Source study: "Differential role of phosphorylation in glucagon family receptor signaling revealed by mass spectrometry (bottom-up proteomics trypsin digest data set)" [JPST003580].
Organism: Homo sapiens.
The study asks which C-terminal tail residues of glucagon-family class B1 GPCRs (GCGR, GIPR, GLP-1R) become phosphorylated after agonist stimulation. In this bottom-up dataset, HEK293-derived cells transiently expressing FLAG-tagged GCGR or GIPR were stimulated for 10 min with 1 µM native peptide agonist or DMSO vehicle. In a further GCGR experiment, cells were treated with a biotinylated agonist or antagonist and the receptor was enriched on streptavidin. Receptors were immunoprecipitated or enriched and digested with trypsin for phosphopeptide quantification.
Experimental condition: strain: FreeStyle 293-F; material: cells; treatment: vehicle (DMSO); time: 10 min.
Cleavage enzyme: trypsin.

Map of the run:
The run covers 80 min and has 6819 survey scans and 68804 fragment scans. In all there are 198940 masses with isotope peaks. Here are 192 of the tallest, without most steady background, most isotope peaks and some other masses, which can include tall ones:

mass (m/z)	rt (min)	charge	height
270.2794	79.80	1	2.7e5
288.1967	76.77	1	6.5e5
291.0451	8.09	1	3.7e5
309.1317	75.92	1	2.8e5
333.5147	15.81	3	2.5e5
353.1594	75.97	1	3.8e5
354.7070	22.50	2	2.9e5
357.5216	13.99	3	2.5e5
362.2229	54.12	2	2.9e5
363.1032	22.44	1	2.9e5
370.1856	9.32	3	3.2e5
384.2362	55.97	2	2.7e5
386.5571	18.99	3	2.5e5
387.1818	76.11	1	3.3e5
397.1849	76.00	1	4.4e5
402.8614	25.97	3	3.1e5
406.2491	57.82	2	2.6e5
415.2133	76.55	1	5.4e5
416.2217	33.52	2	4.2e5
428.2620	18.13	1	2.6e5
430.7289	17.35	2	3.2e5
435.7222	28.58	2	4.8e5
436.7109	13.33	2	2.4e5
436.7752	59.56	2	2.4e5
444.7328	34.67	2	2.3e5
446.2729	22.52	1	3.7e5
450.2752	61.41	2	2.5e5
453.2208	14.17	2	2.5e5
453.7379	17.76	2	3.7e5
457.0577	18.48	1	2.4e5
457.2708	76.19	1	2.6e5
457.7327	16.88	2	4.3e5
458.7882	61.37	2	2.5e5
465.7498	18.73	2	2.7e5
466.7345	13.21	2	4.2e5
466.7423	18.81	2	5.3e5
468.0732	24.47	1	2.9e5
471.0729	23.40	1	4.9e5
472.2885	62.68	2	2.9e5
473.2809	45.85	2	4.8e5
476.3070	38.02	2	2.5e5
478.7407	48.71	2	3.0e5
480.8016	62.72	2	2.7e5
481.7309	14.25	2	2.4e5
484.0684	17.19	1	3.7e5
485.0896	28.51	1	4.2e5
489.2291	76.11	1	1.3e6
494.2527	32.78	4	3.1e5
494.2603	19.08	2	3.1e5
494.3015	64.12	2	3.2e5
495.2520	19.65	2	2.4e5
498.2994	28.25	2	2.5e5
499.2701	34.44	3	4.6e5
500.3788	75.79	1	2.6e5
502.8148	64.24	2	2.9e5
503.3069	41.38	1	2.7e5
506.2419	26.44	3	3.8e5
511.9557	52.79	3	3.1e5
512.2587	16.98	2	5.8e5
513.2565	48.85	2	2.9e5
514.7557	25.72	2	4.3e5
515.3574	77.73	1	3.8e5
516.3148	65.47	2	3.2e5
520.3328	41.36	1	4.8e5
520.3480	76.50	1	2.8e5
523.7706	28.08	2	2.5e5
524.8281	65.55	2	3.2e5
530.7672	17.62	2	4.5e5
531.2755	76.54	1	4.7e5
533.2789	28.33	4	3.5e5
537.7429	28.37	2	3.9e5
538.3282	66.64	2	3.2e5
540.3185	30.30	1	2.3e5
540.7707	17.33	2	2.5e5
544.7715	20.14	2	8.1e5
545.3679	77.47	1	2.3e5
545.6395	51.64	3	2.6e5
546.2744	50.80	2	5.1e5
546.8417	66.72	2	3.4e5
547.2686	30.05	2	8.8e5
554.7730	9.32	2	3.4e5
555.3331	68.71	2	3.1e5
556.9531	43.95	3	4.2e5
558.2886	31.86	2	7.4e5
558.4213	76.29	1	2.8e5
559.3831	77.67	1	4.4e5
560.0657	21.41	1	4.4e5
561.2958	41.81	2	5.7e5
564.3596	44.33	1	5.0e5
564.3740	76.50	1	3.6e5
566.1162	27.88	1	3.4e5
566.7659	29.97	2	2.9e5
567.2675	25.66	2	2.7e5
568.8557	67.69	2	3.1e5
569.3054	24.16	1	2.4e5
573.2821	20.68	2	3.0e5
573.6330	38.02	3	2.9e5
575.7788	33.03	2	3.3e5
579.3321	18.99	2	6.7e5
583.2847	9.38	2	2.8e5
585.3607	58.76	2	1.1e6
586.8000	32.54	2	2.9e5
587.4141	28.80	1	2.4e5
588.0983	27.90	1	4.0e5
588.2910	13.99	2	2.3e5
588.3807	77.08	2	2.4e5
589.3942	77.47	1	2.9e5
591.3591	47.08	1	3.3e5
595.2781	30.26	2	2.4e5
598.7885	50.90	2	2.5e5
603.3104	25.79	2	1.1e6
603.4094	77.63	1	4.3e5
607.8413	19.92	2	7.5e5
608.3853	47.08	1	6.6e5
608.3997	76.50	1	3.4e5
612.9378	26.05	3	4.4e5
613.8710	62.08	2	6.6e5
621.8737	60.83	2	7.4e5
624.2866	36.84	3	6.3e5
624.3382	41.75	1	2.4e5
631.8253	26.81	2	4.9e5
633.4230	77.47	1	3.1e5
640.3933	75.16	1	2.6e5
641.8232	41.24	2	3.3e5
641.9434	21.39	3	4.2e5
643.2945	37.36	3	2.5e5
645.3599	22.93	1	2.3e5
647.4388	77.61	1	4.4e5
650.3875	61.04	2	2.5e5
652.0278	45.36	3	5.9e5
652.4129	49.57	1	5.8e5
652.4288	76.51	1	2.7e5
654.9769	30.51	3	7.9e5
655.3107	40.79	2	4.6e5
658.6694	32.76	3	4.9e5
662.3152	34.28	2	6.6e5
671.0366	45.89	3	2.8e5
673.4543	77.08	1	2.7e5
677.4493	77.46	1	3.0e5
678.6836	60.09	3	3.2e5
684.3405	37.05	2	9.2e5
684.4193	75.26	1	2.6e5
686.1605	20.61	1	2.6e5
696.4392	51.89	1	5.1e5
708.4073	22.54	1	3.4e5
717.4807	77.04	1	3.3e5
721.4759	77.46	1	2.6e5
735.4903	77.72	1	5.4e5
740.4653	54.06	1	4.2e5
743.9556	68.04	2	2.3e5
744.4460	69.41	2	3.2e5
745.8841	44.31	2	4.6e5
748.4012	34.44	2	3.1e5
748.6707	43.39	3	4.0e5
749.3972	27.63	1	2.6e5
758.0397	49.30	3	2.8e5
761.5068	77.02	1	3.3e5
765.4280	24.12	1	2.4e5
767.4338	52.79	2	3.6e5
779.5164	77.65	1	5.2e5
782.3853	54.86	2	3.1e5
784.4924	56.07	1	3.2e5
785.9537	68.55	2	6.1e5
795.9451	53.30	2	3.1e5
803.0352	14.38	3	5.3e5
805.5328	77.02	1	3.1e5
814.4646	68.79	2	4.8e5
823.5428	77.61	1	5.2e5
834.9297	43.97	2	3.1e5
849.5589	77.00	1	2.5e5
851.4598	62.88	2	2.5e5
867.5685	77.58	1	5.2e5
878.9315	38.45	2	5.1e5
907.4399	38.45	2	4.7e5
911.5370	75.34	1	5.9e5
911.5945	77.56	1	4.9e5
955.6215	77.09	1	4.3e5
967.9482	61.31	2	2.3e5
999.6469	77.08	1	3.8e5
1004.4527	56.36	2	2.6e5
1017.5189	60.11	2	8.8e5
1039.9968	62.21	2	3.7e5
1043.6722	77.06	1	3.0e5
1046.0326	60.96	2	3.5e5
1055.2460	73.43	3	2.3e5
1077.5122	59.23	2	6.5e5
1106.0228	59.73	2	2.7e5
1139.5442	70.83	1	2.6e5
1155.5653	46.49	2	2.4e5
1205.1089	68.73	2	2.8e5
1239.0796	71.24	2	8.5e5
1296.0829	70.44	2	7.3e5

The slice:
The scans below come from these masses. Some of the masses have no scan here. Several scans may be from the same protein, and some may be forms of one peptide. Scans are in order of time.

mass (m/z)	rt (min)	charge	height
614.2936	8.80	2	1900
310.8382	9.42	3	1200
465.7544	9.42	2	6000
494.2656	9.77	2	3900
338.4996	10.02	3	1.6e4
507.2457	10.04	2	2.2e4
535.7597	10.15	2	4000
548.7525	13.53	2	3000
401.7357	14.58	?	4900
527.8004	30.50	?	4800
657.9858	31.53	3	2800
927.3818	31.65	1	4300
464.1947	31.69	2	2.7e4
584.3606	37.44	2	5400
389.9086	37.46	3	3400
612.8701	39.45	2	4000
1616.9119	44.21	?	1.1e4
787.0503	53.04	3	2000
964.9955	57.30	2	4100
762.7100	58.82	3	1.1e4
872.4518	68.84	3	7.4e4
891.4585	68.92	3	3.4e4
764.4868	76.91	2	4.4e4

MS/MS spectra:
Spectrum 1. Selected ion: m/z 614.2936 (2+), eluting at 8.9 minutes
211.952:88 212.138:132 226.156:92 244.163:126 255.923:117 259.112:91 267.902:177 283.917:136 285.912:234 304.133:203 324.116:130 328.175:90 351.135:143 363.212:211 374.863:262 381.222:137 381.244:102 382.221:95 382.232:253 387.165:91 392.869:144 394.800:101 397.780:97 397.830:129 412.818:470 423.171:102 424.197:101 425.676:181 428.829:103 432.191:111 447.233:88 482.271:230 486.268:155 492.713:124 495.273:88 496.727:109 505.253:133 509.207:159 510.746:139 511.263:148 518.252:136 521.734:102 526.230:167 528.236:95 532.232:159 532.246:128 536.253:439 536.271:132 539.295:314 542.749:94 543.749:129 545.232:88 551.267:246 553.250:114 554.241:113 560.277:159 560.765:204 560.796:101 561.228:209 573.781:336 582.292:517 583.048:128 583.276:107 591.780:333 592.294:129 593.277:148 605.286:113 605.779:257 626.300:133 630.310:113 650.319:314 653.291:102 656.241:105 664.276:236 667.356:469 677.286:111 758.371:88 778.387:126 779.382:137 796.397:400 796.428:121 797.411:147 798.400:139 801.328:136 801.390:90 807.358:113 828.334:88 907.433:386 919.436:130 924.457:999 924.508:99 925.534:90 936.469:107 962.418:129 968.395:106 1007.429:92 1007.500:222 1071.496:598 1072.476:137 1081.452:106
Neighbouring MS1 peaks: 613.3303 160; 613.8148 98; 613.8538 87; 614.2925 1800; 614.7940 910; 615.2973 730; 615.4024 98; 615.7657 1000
Call: [+57.0215]-VM[+15.9949]QEQGTHPK
Estimated probability: 0.90
Assigned peaks: {"y2-H2O": 226.156, "y2": 244.163, "b2": 304.133, "y3-H2O": 363.212, "y3": 381.222, "int. QGTH": 424.197, "b3": 432.191, "y4": 482.271, "b8^2": 492.713, "b9-H2O^2": 532.232, "y9^2": 536.253, "y5": 539.295, "b4": 561.228, "precursor-CH4SO^2": 582.292, "precursor-H2O^2": 605.286, "precursor-NH3^2": 605.779, "y6-NH3": 650.319, "y6": 667.356, "y7-H2O": 778.387, "y7-NH3": 779.382, "y7": 796.397, "y8-NH3": 907.433, "y8": 924.457, "y9": 1071.496, "b9": 1081.452}

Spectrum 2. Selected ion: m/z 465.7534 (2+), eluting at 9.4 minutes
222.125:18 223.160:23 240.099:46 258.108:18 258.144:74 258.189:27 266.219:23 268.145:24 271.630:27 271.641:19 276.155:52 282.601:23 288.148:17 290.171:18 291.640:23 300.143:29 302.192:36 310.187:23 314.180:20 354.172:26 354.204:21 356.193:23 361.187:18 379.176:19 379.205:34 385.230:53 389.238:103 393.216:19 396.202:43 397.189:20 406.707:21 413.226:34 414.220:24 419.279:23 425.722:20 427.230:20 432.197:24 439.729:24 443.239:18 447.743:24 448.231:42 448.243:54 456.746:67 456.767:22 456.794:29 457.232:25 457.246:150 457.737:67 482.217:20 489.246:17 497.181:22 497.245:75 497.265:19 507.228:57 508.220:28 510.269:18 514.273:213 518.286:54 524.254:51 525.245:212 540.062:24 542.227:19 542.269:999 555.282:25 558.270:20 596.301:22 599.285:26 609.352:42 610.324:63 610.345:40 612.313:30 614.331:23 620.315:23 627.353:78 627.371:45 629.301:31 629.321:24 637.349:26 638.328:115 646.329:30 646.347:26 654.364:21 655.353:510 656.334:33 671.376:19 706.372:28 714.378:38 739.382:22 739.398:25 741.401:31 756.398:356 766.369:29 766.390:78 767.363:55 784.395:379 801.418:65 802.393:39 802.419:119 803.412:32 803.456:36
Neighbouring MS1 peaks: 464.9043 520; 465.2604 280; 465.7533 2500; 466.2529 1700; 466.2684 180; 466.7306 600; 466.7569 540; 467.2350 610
Call: QRQELEK
Estimated probability: 0.90
Assigned peaks: {"int. QE-H2O": 240.099, "int. QE": 258.108, "y2-H2O": 258.144, "b2-NH3": 268.145, "b4^2": 271.641, "y2": 276.155, "a3": 385.230, "y3": 389.238, "y6-NH3^2": 393.216, "b3-NH3": 396.202, "b3": 413.226, "precursor-H2O^2": 456.746, "precursor-NH3^2": 457.246, "a4": 514.273, "y4": 518.286, "b4-H2O": 524.254, "b4-NH3": 525.245, "b4": 542.269, "y5-NH3": 629.321, "b5-H2O": 637.349, "b5-NH3": 638.328, "y5": 646.347, "b5": 655.353, "a6": 756.398, "b6-H2O": 766.390, "b6-NH3": 767.363, "b6": 784.395}

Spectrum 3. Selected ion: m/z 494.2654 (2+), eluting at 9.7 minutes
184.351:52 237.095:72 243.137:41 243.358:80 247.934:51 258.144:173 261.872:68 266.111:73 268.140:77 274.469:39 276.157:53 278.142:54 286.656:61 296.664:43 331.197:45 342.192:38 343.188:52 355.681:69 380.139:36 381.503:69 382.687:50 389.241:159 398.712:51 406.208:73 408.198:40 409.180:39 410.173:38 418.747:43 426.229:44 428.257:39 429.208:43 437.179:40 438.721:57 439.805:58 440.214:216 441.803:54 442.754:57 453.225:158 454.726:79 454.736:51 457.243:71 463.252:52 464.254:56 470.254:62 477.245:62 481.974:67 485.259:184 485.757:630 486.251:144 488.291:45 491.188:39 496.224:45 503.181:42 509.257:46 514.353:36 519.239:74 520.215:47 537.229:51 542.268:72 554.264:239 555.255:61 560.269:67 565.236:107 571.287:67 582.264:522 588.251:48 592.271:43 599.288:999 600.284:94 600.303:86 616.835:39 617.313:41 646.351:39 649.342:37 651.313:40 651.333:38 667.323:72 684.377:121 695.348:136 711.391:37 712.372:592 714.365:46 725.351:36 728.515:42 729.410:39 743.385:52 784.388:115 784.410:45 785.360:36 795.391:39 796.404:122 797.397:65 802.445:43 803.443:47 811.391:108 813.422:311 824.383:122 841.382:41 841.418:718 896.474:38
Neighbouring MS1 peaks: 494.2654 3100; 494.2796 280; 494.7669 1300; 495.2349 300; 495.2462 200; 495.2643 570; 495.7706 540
Against scan 2, this peptide measures about 57.02 Da heavier. Recurring here: scan 2's y2, y3 and y5. Shifted by that mass: that scan's b3 to 470.254, b4 to 599.288, b5 to 712.372, b6 to 841.418.
Call: [+57.0215]-QRQELEK
Estimated probability: 0.80
Also possible: another sequence or form 0.20
Assigned peaks: {"int. EL": 243.137, "y2-H2O": 258.144, "y2": 276.157, "b2": 342.192, "y3": 389.241, "b3-NH3": 453.225, "b3": 470.254, "precursor-H2O^2": 485.259, "precursor-NH3^2": 485.757, "b4-NH3": 582.264, "b4": 599.288, "y5": 646.351, "a5": 684.377, "b5-NH3": 695.348, "b5": 712.372, "y6": 802.445, "a6": 813.422, "b6-NH3": 824.383, "b6": 841.418}

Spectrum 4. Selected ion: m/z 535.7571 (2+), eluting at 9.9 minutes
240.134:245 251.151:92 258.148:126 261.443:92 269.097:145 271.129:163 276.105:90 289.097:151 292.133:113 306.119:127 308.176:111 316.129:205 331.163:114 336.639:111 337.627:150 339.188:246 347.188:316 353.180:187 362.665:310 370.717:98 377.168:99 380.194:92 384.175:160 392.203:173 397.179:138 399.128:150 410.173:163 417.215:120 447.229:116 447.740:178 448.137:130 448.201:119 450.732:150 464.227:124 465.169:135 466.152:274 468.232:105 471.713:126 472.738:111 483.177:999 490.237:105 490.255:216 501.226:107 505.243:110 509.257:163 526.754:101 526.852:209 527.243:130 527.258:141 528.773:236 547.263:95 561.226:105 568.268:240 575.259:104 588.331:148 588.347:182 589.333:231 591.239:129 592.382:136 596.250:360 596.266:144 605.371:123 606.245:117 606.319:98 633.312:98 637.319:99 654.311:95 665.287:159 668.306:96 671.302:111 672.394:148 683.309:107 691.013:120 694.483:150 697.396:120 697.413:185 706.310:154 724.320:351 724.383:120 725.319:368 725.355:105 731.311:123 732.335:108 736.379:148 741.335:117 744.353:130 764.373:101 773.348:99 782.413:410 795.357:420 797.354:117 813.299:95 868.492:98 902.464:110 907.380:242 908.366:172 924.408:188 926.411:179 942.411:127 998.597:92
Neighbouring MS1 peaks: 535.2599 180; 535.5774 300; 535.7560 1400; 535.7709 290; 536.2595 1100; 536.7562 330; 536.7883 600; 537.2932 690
Call: C[+57.0215]QH[+57.0215]LQAEK
Estimated probability: 0.90
Assigned peaks: {"y2-H2O": 258.148, "b2": 289.097, "y3": 347.188, "b5^2": 362.665, "y7-NH3^2": 447.229, "b3-H2O": 465.169, "b3-NH3": 466.152, "b3": 483.177, "precursor-H2O^2": 526.754, "precursor-NH3^2": 527.243, "a4": 568.268, "y5": 588.331, "b4": 596.266, "b5-H2O": 706.310, "b5": 724.320, "y6": 782.413, "b6": 795.357, "b7-NH3": 907.380, "b7": 924.408}

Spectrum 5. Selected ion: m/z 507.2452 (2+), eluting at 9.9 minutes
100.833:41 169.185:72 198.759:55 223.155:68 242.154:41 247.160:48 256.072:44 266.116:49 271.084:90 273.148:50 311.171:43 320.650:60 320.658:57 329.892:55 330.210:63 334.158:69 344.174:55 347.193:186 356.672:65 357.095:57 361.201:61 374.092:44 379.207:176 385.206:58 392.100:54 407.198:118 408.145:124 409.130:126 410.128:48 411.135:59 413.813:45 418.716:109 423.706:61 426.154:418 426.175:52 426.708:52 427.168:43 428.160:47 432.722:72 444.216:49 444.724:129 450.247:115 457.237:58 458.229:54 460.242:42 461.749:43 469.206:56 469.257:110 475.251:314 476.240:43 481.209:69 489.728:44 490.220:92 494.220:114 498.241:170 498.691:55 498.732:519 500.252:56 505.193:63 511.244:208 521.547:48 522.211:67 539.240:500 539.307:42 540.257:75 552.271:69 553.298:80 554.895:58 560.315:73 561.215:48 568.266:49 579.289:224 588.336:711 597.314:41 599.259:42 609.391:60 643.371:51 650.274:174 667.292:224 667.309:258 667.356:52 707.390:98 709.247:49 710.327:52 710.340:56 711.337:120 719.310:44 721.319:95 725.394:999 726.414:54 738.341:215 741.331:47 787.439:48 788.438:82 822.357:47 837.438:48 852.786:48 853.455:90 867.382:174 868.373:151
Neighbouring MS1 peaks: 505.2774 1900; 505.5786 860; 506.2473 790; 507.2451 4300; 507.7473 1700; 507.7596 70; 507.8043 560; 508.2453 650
Against scan 4, this peptide measures about 57.02 Da lighter. The peaks in common include scan 4's y3 and y5. Shifted by that mass, divided by the ion's charge: that scan's b3 to 426.154, b4 to 539.240, b5 to 667.292, b5^2 to 334.158, b6 to 738.341.
Call: C[+57.0215]QHLQAEK
Estimated probability: 0.99
Assigned peaks: {"b2-H2O": 271.084, "b5^2": 334.158, "y3": 347.193, "int. QHL": 379.207, "b3-H2O": 408.145, "b3-NH3": 409.130, "y7-NH3^2": 418.716, "b3": 426.154, "int. HLQA": 450.247, "y4-H2O": 457.237, "y4-NH3": 458.229, "y4": 475.251, "precursor-H2O^2": 498.241, "precursor-NH3^2": 498.732, "a4": 511.244, "b4-NH3": 522.211, "b4": 539.240, "y5": 588.336, "b5-NH3": 650.274, "b5": 667.292, "y6-H2O": 707.390, "a6": 710.340, "b6-NH3": 721.319, "y6": 725.394, "b6": 738.341, "y7": 853.455, "b7": 867.382}

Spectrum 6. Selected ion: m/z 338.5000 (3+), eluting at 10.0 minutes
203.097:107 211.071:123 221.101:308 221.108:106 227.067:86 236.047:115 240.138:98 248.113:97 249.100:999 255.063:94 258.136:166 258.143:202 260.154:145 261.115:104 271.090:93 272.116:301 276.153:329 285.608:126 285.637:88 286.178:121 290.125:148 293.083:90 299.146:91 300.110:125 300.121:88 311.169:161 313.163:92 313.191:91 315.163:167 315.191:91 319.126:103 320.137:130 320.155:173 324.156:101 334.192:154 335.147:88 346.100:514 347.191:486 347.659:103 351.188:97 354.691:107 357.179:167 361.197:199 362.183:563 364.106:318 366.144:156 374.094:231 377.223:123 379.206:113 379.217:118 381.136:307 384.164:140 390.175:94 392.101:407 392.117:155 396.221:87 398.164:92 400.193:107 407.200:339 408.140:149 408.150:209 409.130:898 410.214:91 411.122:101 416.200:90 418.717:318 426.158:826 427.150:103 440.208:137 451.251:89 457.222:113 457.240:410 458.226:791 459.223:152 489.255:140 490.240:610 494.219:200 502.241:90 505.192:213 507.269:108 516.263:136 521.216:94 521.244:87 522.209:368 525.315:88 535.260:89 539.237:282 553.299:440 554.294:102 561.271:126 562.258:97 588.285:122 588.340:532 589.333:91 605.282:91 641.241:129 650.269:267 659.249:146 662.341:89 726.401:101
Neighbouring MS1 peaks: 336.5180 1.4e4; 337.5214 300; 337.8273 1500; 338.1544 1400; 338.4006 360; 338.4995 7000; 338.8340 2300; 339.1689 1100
Same neutral mass as scan 5, in a different charge state and at about the same time. Recurring here: that scan's b3, b4, y3 and y5.
Call: C[+57.0215]QHLQAEK
Estimated probability: 0.85
Also possible: another sequence or form 0.15
Assigned peaks: {"y2-H2O": 258.143, "b4-H2O^2": 261.115, "b2-H2O": 271.090, "y2": 276.153, "y3": 347.191, "y6-NH3^2": 354.691, "int. QHL": 379.206, "a3": 398.164, "b3-H2O": 408.140, "b3-NH3": 409.130, "y7-NH3^2": 418.717, "b3": 426.158, "y4-H2O": 457.240, "y4-NH3": 458.226, "int. QHLQ": 507.269, "b4-NH3": 522.209, "b4": 539.237, "y5": 588.340, "b5-NH3": 650.269}

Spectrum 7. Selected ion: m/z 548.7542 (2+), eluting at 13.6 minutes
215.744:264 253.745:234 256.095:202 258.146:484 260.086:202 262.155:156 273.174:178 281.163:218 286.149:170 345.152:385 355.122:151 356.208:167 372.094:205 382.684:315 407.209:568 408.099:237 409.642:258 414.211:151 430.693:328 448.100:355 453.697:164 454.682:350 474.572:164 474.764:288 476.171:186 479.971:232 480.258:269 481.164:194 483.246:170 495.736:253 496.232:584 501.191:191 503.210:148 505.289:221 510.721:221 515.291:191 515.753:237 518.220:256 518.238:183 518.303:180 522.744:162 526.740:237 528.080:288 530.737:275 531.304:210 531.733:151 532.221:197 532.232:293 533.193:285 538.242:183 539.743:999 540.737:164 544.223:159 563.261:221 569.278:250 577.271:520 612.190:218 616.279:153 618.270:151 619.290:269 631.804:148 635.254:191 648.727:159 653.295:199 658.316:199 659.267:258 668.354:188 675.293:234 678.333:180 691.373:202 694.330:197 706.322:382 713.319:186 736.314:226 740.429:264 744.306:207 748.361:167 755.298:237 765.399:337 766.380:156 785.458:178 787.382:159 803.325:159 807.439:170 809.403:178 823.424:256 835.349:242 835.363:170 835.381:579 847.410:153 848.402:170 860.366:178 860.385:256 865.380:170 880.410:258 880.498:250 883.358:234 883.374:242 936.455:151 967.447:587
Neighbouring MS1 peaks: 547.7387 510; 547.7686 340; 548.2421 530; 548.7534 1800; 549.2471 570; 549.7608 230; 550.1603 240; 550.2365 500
Call: [+57.0215]-RFTDEESR
Estimated probability: 0.30
Also possible: another sequence or form 0.70
Assigned peaks: {"y2": 262.155, "b5-NH3^2": 345.152, "y4-NH3": 503.210, "precursor-H2O^2": 539.743, "b4": 577.271, "y5": 635.254, "b5": 706.322, "y6": 736.314, "b6": 835.363, "y7-H2O": 865.380, "y7": 883.374}

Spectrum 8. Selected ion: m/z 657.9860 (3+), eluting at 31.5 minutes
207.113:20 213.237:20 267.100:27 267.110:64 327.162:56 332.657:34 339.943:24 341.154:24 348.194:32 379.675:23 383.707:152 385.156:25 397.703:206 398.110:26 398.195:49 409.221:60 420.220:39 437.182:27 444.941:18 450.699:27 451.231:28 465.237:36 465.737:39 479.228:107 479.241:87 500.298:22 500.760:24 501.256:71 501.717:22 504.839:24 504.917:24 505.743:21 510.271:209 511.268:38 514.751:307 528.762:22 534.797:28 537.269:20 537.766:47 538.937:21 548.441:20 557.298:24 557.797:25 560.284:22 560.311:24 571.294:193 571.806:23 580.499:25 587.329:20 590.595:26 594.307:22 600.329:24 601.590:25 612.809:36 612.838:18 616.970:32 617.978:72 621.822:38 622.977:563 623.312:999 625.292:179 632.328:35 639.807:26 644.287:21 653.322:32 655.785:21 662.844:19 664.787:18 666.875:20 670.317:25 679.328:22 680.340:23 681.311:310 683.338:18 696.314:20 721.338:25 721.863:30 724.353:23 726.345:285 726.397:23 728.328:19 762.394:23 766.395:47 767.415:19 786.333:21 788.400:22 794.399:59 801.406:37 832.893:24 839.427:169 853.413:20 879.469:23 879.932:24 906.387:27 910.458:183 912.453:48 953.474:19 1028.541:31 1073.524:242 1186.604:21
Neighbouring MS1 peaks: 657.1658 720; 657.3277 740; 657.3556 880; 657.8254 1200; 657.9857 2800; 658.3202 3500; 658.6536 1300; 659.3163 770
Call: HEMPPH[+57.0215]IYAITDTAYR
Estimated probability: 0.45
Also possible: HEM[+57.0215]PPHIYAITDTAYR 0.25; another sequence or form 0.30
Assigned peaks (best match): {"b2": 267.110, "int. IYA": 348.194, "y3": 409.221, "y7^2": 420.220, "y4": 510.271, "y9-NH3^2": 528.762, "y9^2": 537.269, "y5": 625.292, "y6": 726.345, "b6": 786.333, "y7": 839.427, "y14^2": 853.413, "y8": 910.458, "y9": 1073.524, "y10": 1186.604}

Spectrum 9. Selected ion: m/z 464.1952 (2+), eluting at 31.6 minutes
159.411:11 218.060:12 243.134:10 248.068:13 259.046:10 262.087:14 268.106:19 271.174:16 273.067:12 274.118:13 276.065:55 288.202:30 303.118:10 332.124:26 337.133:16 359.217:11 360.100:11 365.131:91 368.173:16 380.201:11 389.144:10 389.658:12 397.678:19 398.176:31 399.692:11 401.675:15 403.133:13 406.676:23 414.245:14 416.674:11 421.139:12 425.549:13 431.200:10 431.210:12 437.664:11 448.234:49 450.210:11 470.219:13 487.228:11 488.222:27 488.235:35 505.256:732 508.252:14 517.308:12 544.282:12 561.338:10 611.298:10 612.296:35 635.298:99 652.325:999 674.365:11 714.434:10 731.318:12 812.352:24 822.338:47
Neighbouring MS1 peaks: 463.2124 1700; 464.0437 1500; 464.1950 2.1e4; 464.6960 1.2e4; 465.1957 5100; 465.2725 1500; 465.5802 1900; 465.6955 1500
Call: DC[+57.0215]FGC[+57.0215]LR
Estimated probability: 0.99
Assigned peaks: {"int. GC[+57.0215]": 218.060, "a2": 248.068, "y2-NH3": 271.174, "b2": 276.065, "y2": 288.202, "y3-NH3": 431.210, "y3": 448.234, "y4": 505.256, "y5-NH3": 635.298, "y5": 652.325, "y6": 812.352}

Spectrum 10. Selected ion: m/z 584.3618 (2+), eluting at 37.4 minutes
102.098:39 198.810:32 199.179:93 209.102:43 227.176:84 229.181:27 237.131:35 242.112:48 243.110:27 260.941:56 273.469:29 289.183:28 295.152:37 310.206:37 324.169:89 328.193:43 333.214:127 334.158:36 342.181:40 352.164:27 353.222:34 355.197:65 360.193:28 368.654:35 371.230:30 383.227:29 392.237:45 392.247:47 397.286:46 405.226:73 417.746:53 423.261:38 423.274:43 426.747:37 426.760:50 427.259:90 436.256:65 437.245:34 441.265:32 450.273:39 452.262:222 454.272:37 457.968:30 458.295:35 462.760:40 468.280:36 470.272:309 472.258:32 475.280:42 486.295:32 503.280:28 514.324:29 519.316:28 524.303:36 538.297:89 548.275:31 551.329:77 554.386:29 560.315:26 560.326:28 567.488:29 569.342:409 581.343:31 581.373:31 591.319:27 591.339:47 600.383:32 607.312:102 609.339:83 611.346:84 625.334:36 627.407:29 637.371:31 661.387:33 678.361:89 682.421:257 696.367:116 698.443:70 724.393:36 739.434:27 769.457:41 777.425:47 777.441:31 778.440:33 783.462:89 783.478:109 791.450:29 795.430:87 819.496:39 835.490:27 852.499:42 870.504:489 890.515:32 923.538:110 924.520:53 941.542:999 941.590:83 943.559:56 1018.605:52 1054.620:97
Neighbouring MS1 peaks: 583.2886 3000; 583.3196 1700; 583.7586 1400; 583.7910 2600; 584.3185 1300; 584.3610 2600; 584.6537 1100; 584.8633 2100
Call: LLASTLVHSVK
Estimated probability: 0.99
Assigned peaks: {"a2": 199.179, "b2": 227.176, "int. VHS": 324.169, "y3": 333.214, "y7-H2O^2": 383.227, "y7^2": 392.237, "y8-H2O^2": 426.747, "y4-H2O": 452.262, "a5": 458.295, "y9-NH3^2": 462.760, "b5-H2O": 468.280, "y4": 470.272, "b5": 486.295, "y5-H2O": 551.329, "y5": 569.342, "b6-H2O": 581.373, "y6": 682.421, "b7": 698.443, "y7": 783.478, "b8": 835.490, "y8-H2O": 852.499, "y8": 870.504, "y9-H2O": 923.538, "y9-NH3": 924.520, "y9": 941.542, "y10": 1054.620}

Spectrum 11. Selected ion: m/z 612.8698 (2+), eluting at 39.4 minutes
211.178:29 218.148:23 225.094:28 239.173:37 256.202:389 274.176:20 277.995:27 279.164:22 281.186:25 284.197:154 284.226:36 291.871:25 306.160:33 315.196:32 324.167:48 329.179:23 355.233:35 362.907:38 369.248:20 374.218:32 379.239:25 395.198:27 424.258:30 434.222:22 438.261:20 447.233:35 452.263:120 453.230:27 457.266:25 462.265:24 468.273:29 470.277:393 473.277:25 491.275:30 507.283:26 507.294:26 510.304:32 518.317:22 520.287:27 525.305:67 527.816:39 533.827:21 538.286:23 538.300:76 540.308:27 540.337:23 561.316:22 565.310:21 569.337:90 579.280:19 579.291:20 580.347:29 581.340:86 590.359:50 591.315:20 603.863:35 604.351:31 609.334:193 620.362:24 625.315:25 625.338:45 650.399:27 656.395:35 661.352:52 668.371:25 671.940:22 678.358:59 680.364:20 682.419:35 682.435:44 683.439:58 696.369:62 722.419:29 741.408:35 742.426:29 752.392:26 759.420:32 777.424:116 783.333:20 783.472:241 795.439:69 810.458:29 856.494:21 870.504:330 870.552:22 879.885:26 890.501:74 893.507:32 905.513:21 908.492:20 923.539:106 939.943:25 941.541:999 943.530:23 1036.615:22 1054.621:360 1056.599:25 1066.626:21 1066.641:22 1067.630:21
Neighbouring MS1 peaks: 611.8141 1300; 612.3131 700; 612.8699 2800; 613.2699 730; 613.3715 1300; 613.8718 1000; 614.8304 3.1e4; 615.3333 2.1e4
Compared with scan 10, the neutral mass is about 57.02 Da heavier. Recurring here: scan 10's y4, y5, y6, y7, y8, y9 and y10. Moved by the same mass: scan 10's b2 to 284.197.
Call: [+57.0215]-LLASTLVHSVK
Estimated probability: 0.80
Also possible: another sequence or form 0.20
Assigned peaks: {"a2": 256.202, "b2": 284.197, "int. VHS": 324.167, "b3": 355.233, "b4-H2O": 424.258, "y4-H2O": 452.263, "y9-H2O^2": 462.265, "y4": 470.277, "b5-H2O": 525.305, "y10^2": 527.816, "y5": 569.337, "precursor-H2O^2": 603.863, "precursor-NH3^2": 604.351, "b6": 656.395, "y6": 682.419, "y7": 783.472, "y8": 870.504, "y9-H2O": 923.539, "y9": 941.541, "y10-H2O": 1036.615, "y10": 1054.621}

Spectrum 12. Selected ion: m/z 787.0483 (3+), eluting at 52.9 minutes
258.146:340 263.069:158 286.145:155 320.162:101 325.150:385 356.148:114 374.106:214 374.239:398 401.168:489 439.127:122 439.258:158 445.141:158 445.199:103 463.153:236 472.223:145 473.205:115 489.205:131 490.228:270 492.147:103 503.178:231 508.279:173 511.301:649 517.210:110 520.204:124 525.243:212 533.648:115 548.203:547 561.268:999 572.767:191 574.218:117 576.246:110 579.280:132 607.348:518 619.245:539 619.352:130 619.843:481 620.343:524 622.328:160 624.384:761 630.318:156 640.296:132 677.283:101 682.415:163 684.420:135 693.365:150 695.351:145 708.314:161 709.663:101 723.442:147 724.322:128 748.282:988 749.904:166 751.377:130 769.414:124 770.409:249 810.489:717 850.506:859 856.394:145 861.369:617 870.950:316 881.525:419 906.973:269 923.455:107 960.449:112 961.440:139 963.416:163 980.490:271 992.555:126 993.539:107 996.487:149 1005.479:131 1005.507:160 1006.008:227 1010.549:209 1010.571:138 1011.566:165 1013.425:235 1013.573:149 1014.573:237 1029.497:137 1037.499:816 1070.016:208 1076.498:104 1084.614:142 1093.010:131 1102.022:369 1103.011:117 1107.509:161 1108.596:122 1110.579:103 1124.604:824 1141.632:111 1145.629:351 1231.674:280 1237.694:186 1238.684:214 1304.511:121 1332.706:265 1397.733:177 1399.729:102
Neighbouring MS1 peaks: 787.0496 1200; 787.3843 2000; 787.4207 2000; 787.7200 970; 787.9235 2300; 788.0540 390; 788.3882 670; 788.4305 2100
Call: [+57.0215]-VEDM[+15.9949]AELTC[+57.0215]LNEASVLHNLK
Estimated probability: 0.90
Assigned peaks: {"a2": 258.146, "int. DM[+15.9949]": 263.069, "b2": 286.145, "y3": 374.239, "b3": 401.168, "int. EDM[+15.9949]A": 463.153, "y4": 511.301, "int. C[+57.0215]LNE": 517.210, "b4": 548.203, "y5-NH3": 607.348, "b5": 619.245, "y11^2": 619.352, "y5": 624.384, "y6": 723.442, "b6": 748.282, "y7": 810.489, "b7": 861.369, "y15^2": 870.950, "y8": 881.525, "y9-H2O": 992.555, "y9-NH3": 993.539, "y18-CH4SO^2": 1005.507, "y18-CH4SO^2 13C": 1006.008, "y9": 1010.571, "y9 13C": 1011.566, "y18^2": 1037.499, "y19-H2O^2": 1093.010, "y19^2": 1102.022, "y10": 1124.604, "y11": 1237.694, "y12": 1397.733}

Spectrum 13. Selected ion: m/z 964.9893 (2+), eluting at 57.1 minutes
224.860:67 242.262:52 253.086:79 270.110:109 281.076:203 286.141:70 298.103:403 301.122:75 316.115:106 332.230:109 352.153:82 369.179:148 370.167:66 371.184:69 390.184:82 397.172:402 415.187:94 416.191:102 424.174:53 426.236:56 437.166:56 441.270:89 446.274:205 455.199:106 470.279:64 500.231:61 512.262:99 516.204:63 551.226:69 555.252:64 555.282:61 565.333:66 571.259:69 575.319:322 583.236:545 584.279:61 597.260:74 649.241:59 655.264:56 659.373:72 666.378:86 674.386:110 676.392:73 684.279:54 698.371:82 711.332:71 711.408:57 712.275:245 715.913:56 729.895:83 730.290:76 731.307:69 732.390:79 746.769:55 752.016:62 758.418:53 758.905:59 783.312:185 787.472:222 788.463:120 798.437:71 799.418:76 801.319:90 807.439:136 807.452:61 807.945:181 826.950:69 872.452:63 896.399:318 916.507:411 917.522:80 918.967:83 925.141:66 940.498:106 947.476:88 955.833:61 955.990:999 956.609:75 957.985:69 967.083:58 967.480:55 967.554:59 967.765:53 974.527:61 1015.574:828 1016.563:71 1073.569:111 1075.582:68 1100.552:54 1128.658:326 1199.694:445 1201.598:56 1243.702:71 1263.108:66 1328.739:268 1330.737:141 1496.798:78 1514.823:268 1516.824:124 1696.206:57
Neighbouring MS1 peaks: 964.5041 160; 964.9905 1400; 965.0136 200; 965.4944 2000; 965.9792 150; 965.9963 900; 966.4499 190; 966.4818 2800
Call: EE[+57.0215]VGEEAIVELVENGKK
Estimated probability: 0.35
Also possible: E[+57.0215]EVGEEAIVELVENGKK 0.25; [+57.0215]-EEVGEEAIVELVENGKK 0.10; another sequence or form 0.30
Assigned peaks (best match): {"int. E[+57.0215]V": 286.141, "b2-H2O": 298.103, "b2": 316.115, "y3": 332.230, "b3-H2O": 397.172, "b3": 415.187, "int. VELV": 441.270, "y4": 446.274, "y5": 575.319, "b5-H2O": 583.236, "y6": 674.386, "b6-H2O": 712.275, "b6": 730.290, "b7-H2O": 783.312, "y7": 787.472, "y15-H2O^2": 798.437, "b7": 801.319, "y15^2": 807.439, "y15^2 13C": 807.945, "b8-H2O": 896.399, "y8": 916.507, "precursor-H2O^2": 955.990, "y9": 1015.574, "y10": 1128.658, "y11": 1199.694, "y12": 1328.739, "y14-H2O": 1496.798, "y14": 1514.823}

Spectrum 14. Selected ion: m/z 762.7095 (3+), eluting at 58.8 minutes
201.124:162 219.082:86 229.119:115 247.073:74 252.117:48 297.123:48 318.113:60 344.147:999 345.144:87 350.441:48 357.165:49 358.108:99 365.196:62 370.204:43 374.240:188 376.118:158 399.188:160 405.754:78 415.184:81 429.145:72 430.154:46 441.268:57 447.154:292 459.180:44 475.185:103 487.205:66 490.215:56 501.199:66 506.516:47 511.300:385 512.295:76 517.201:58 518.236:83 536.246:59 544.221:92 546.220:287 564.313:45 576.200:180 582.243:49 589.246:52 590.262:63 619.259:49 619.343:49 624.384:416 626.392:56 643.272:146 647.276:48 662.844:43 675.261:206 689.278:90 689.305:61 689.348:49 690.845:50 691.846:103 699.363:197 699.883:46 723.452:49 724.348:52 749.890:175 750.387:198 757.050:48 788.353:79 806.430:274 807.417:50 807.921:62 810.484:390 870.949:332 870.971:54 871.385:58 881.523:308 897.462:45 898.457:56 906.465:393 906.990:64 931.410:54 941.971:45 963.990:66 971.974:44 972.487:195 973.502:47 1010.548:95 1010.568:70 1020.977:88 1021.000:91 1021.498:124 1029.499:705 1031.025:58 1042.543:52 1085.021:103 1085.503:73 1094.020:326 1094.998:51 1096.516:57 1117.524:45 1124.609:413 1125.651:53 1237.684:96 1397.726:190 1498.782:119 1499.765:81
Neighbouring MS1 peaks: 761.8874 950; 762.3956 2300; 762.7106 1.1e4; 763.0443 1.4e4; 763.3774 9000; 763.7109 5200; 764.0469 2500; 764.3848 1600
Relative to scan 12, the neutral mass is about 73.02 Da lighter. Recurring here: that scan's y7, y8, y9, y10, y11, y11^2, y12 and y15^2. Moved by the same mass: scan 12's b4 to 475.185, b5 to 546.220, b6 to 675.261, b7 to 788.353.
Call: VEDMAELTC[+57.0215]LNEASVLHNLK
Estimated probability: 0.99
Assigned peaks: {"a2": 201.124, "int. DM-CO": 219.082, "b2": 229.119, "int. DM": 247.073, "int. DMA": 318.113, "b3": 344.147, "int. EDM-H2O": 358.108, "int. LHN": 365.196, "y3": 374.240, "int. EDM": 376.118, "y8^2": 441.268, "int. EDMA": 447.154, "b4": 475.185, "y4": 511.300, "b5": 546.220, "y11^2": 619.343, "y5": 624.384, "b6": 675.261, "y12-NH3^2": 690.845, "y12^2": 699.363, "y6": 723.452, "y13^2": 749.890, "y13^2 13C": 750.387, "b7": 788.353, "y14^2": 806.430, "y7": 810.484, "y15^2": 870.949, "b8-H2O": 871.385, "y8": 881.523, "y16-H2O^2": 897.462, "y16^2": 906.465, "y17^2": 971.974, "y9": 1010.568, "y18-NH3^2": 1021.000, "y18-NH3^2 13C": 1021.498, "y18^2": 1029.499, "y19-H2O^2": 1085.021, "y19-NH3^2": 1085.503, "y19^2": 1094.020, "y10": 1124.609, "y11": 1237.684, "y12": 1397.726, "y13": 1498.782}

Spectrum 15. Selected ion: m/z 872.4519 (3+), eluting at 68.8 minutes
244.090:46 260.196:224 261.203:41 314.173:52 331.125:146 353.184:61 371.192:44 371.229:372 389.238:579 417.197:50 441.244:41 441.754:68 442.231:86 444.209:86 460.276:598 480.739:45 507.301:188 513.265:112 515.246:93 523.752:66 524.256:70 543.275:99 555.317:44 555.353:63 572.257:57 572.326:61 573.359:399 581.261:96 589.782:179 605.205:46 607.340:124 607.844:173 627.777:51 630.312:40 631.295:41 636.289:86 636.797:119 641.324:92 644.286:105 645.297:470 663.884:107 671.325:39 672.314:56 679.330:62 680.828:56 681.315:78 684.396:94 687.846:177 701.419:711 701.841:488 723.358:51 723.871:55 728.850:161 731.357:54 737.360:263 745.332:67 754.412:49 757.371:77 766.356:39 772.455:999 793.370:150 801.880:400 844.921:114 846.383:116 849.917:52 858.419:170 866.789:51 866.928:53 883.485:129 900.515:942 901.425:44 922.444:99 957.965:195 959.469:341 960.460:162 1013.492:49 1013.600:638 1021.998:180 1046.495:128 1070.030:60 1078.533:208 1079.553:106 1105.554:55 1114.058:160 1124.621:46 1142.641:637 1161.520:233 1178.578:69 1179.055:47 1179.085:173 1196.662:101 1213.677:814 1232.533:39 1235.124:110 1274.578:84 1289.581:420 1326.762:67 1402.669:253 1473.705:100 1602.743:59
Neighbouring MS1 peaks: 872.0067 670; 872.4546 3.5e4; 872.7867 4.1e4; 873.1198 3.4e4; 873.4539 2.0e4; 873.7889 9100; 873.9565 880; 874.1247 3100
Call: KLEGDSTDLSDQIAELQAQIAELK
Estimated probability: 0.99
Assigned peaks: {"int. DQ": 244.090, "y2": 260.196, "int. IAE": 314.173, "int. SDQ": 331.125, "int. ELQ-H2O": 353.184, "int. ELQ": 371.192, "b3": 371.229, "y3": 389.238, "int. STDL": 417.197, "int. LQAQ": 441.244, "y8-H2O^2": 441.754, "int. QIAE": 442.231, "int. LSDQ": 444.209, "y4": 460.276, "y9^2": 507.301, "b10-NH3^2": 515.246, "b10^2": 523.752, "b10^2 13C": 524.256, "b5": 543.275, "y5-H2O": 555.353, "b11-H2O^2": 572.257, "y5": 573.359, "b11^2": 581.261, "y11^2": 607.340, "y11^2 13C": 607.844, "b6": 630.312, "b12-H2O^2": 636.289, "b12^2": 645.297, "y12^2": 663.884, "y6-NH3": 684.396, "y6": 701.419, "b13^2": 701.841, "b14-NH3^2": 728.850, "b7": 731.357, "b14^2": 737.360, "y7": 772.455, "b15-NH3^2": 793.370, "b15^2": 801.880, "b8": 846.383, "b16-NH3^2": 849.917, "b16^2": 858.419, "y8-NH3": 883.485, "y8": 900.515, "b17^2": 922.444, "b18^2": 957.965, "b9": 959.469, "b19-NH3^2": 1013.492, "y9": 1013.600, "b19^2": 1021.998, "b10": 1046.495, "b20-NH3^2": 1070.030, "b20^2": 1078.533, "b21-NH3^2": 1105.554, "b21^2": 1114.058, "y10-H2O": 1124.621, "y10": 1142.641, "b11": 1161.520, "b22^2": 1178.578, "y22-NH3^2": 1179.085, "y11-NH3": 1196.662, "y11": 1213.677, "b23^2": 1235.124, "b12": 1289.581, "y12": 1326.762, "b13": 1402.669, "b14": 1473.705, "b15": 1602.743}

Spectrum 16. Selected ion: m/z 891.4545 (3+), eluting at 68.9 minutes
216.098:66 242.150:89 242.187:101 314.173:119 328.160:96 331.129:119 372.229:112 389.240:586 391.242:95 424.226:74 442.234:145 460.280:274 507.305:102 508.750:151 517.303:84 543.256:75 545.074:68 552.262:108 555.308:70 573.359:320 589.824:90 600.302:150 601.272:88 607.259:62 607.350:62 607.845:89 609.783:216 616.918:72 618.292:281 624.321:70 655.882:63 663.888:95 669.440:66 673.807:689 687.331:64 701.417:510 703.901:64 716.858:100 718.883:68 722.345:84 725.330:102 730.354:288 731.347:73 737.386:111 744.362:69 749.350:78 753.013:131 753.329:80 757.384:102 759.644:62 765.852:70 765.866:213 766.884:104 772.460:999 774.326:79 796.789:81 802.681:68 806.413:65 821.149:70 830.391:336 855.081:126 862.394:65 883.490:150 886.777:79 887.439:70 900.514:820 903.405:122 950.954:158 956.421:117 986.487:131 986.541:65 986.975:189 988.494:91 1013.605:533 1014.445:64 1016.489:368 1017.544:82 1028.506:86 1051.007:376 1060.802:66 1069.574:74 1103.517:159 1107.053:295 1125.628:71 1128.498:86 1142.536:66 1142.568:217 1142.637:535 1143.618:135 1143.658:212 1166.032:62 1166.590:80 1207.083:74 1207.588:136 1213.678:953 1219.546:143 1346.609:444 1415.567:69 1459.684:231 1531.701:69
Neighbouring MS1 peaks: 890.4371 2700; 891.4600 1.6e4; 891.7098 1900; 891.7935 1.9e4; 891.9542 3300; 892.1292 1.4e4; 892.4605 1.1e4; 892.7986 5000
Call: KLEGD[+57.0215]STDLSDQIAELQAQIAELK
Estimated probability: 0.30
Also possible: KLE[+57.0215]GDSTDLSDQIAELQAQIAELK 0.25; K[+57.0215]LEGDSTDLSDQIAELQAQIAELK 0.10; [+57.0215]-KLEGDSTDLSDQIAELQAQIAELK 0.05; another sequence or form 0.30
Assigned peaks (best match): {"int. QI": 242.150, "b2": 242.187, "int. IAE": 314.173, "int. QAQ": 328.160, "y3": 389.240, "y4": 460.280, "y9^2": 507.305, "b9^2": 508.750, "b10-H2O^2": 543.256, "b10^2": 552.262, "y5": 573.359, "b5": 600.302, "b11-NH3^2": 601.272, "y11^2": 607.350, "b11^2": 609.783, "y12^2": 663.888, "b12^2": 673.807, "b6": 687.331, "y6": 701.417, "b13^2": 730.354, "b14^2": 765.866, "y7": 772.460, "b15^2": 830.391, "y8-NH3": 883.490, "y8": 900.514, "b8": 903.405, "b17^2": 950.954, "b18^2": 986.487, "a9": 988.494, "y9": 1013.605, "b9": 1016.489, "b10": 1103.517, "b20^2": 1107.053, "y10-NH3": 1125.628, "b21^2": 1142.568, "y10": 1142.637, "b22^2": 1207.083, "y22-NH3^2": 1207.588, "y11": 1213.678, "b12": 1346.609, "b13": 1459.684}

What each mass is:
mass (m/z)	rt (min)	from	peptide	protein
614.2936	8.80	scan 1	[+57.0215]-VM[+15.9949]QEQGTHPK	MYH9
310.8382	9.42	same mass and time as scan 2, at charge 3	QRQELEK	MYH9
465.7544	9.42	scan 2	QRQELEK	MYH9
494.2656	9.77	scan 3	[+57.0215]-QRQELEK (uncertain)	MYH9, if the peptide is right
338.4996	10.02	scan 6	C[+57.0215]QHLQAEK	MYH9
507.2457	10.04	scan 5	C[+57.0215]QHLQAEK	MYH9
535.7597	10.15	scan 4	C[+57.0215]QH[+57.0215]LQAEK	MYH9
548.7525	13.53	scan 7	[+57.0215]-RFTDEESR (only a guess)	BCLAF1, if the peptide is right
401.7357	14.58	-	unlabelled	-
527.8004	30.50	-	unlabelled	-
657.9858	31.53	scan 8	HEMPPH[+57.0215]IYAITDTAYR (only a guess)	MYH9, if the peptide is right
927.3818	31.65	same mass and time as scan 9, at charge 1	DC[+57.0215]FGC[+57.0215]LR	BANF1
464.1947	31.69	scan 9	DC[+57.0215]FGC[+57.0215]LR	BANF1
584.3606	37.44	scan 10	LLASTLVHSVK	BCLAF1
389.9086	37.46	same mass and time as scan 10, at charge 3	LLASTLVHSVK	BCLAF1
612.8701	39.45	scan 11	[+57.0215]-LLASTLVHSVK (uncertain)	BCLAF1, if the peptide is right
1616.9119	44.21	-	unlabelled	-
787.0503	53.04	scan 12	[+57.0215]-VEDM[+15.9949]AELTC[+57.0215]LNEASVLHNLK	MYH9 (or a close relative)
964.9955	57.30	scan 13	EE[+57.0215]VGEEAIVELVENGKK (only a guess)	MYH9, if the peptide is right
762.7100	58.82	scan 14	VEDMAELTC[+57.0215]LNEASVLHNLK	MYH9 (or a close relative)
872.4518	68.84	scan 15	KLEGDSTDLSDQIAELQAQIAELK	MYH9
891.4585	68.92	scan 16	KLEGD[+57.0215]STDLSDQIAELQAQIAELK (only a guess)	MYH9, if the peptide is right
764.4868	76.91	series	probably an ethoxylated polymer, in a series with steps of C2H4O	-

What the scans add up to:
- Scans 1, 2, 4, 5, 6, 12, 14 and 15: 5 peptides of Myosin-9 (MYH9, P35579). These scans cover residues 83-102, 546-555, 931-938, 1042-1048 and 1052-1075 of its 1960 residues. 1 of the peptides could also come from a close relative. Scans 3, 8, 13 and 16 may belong here too.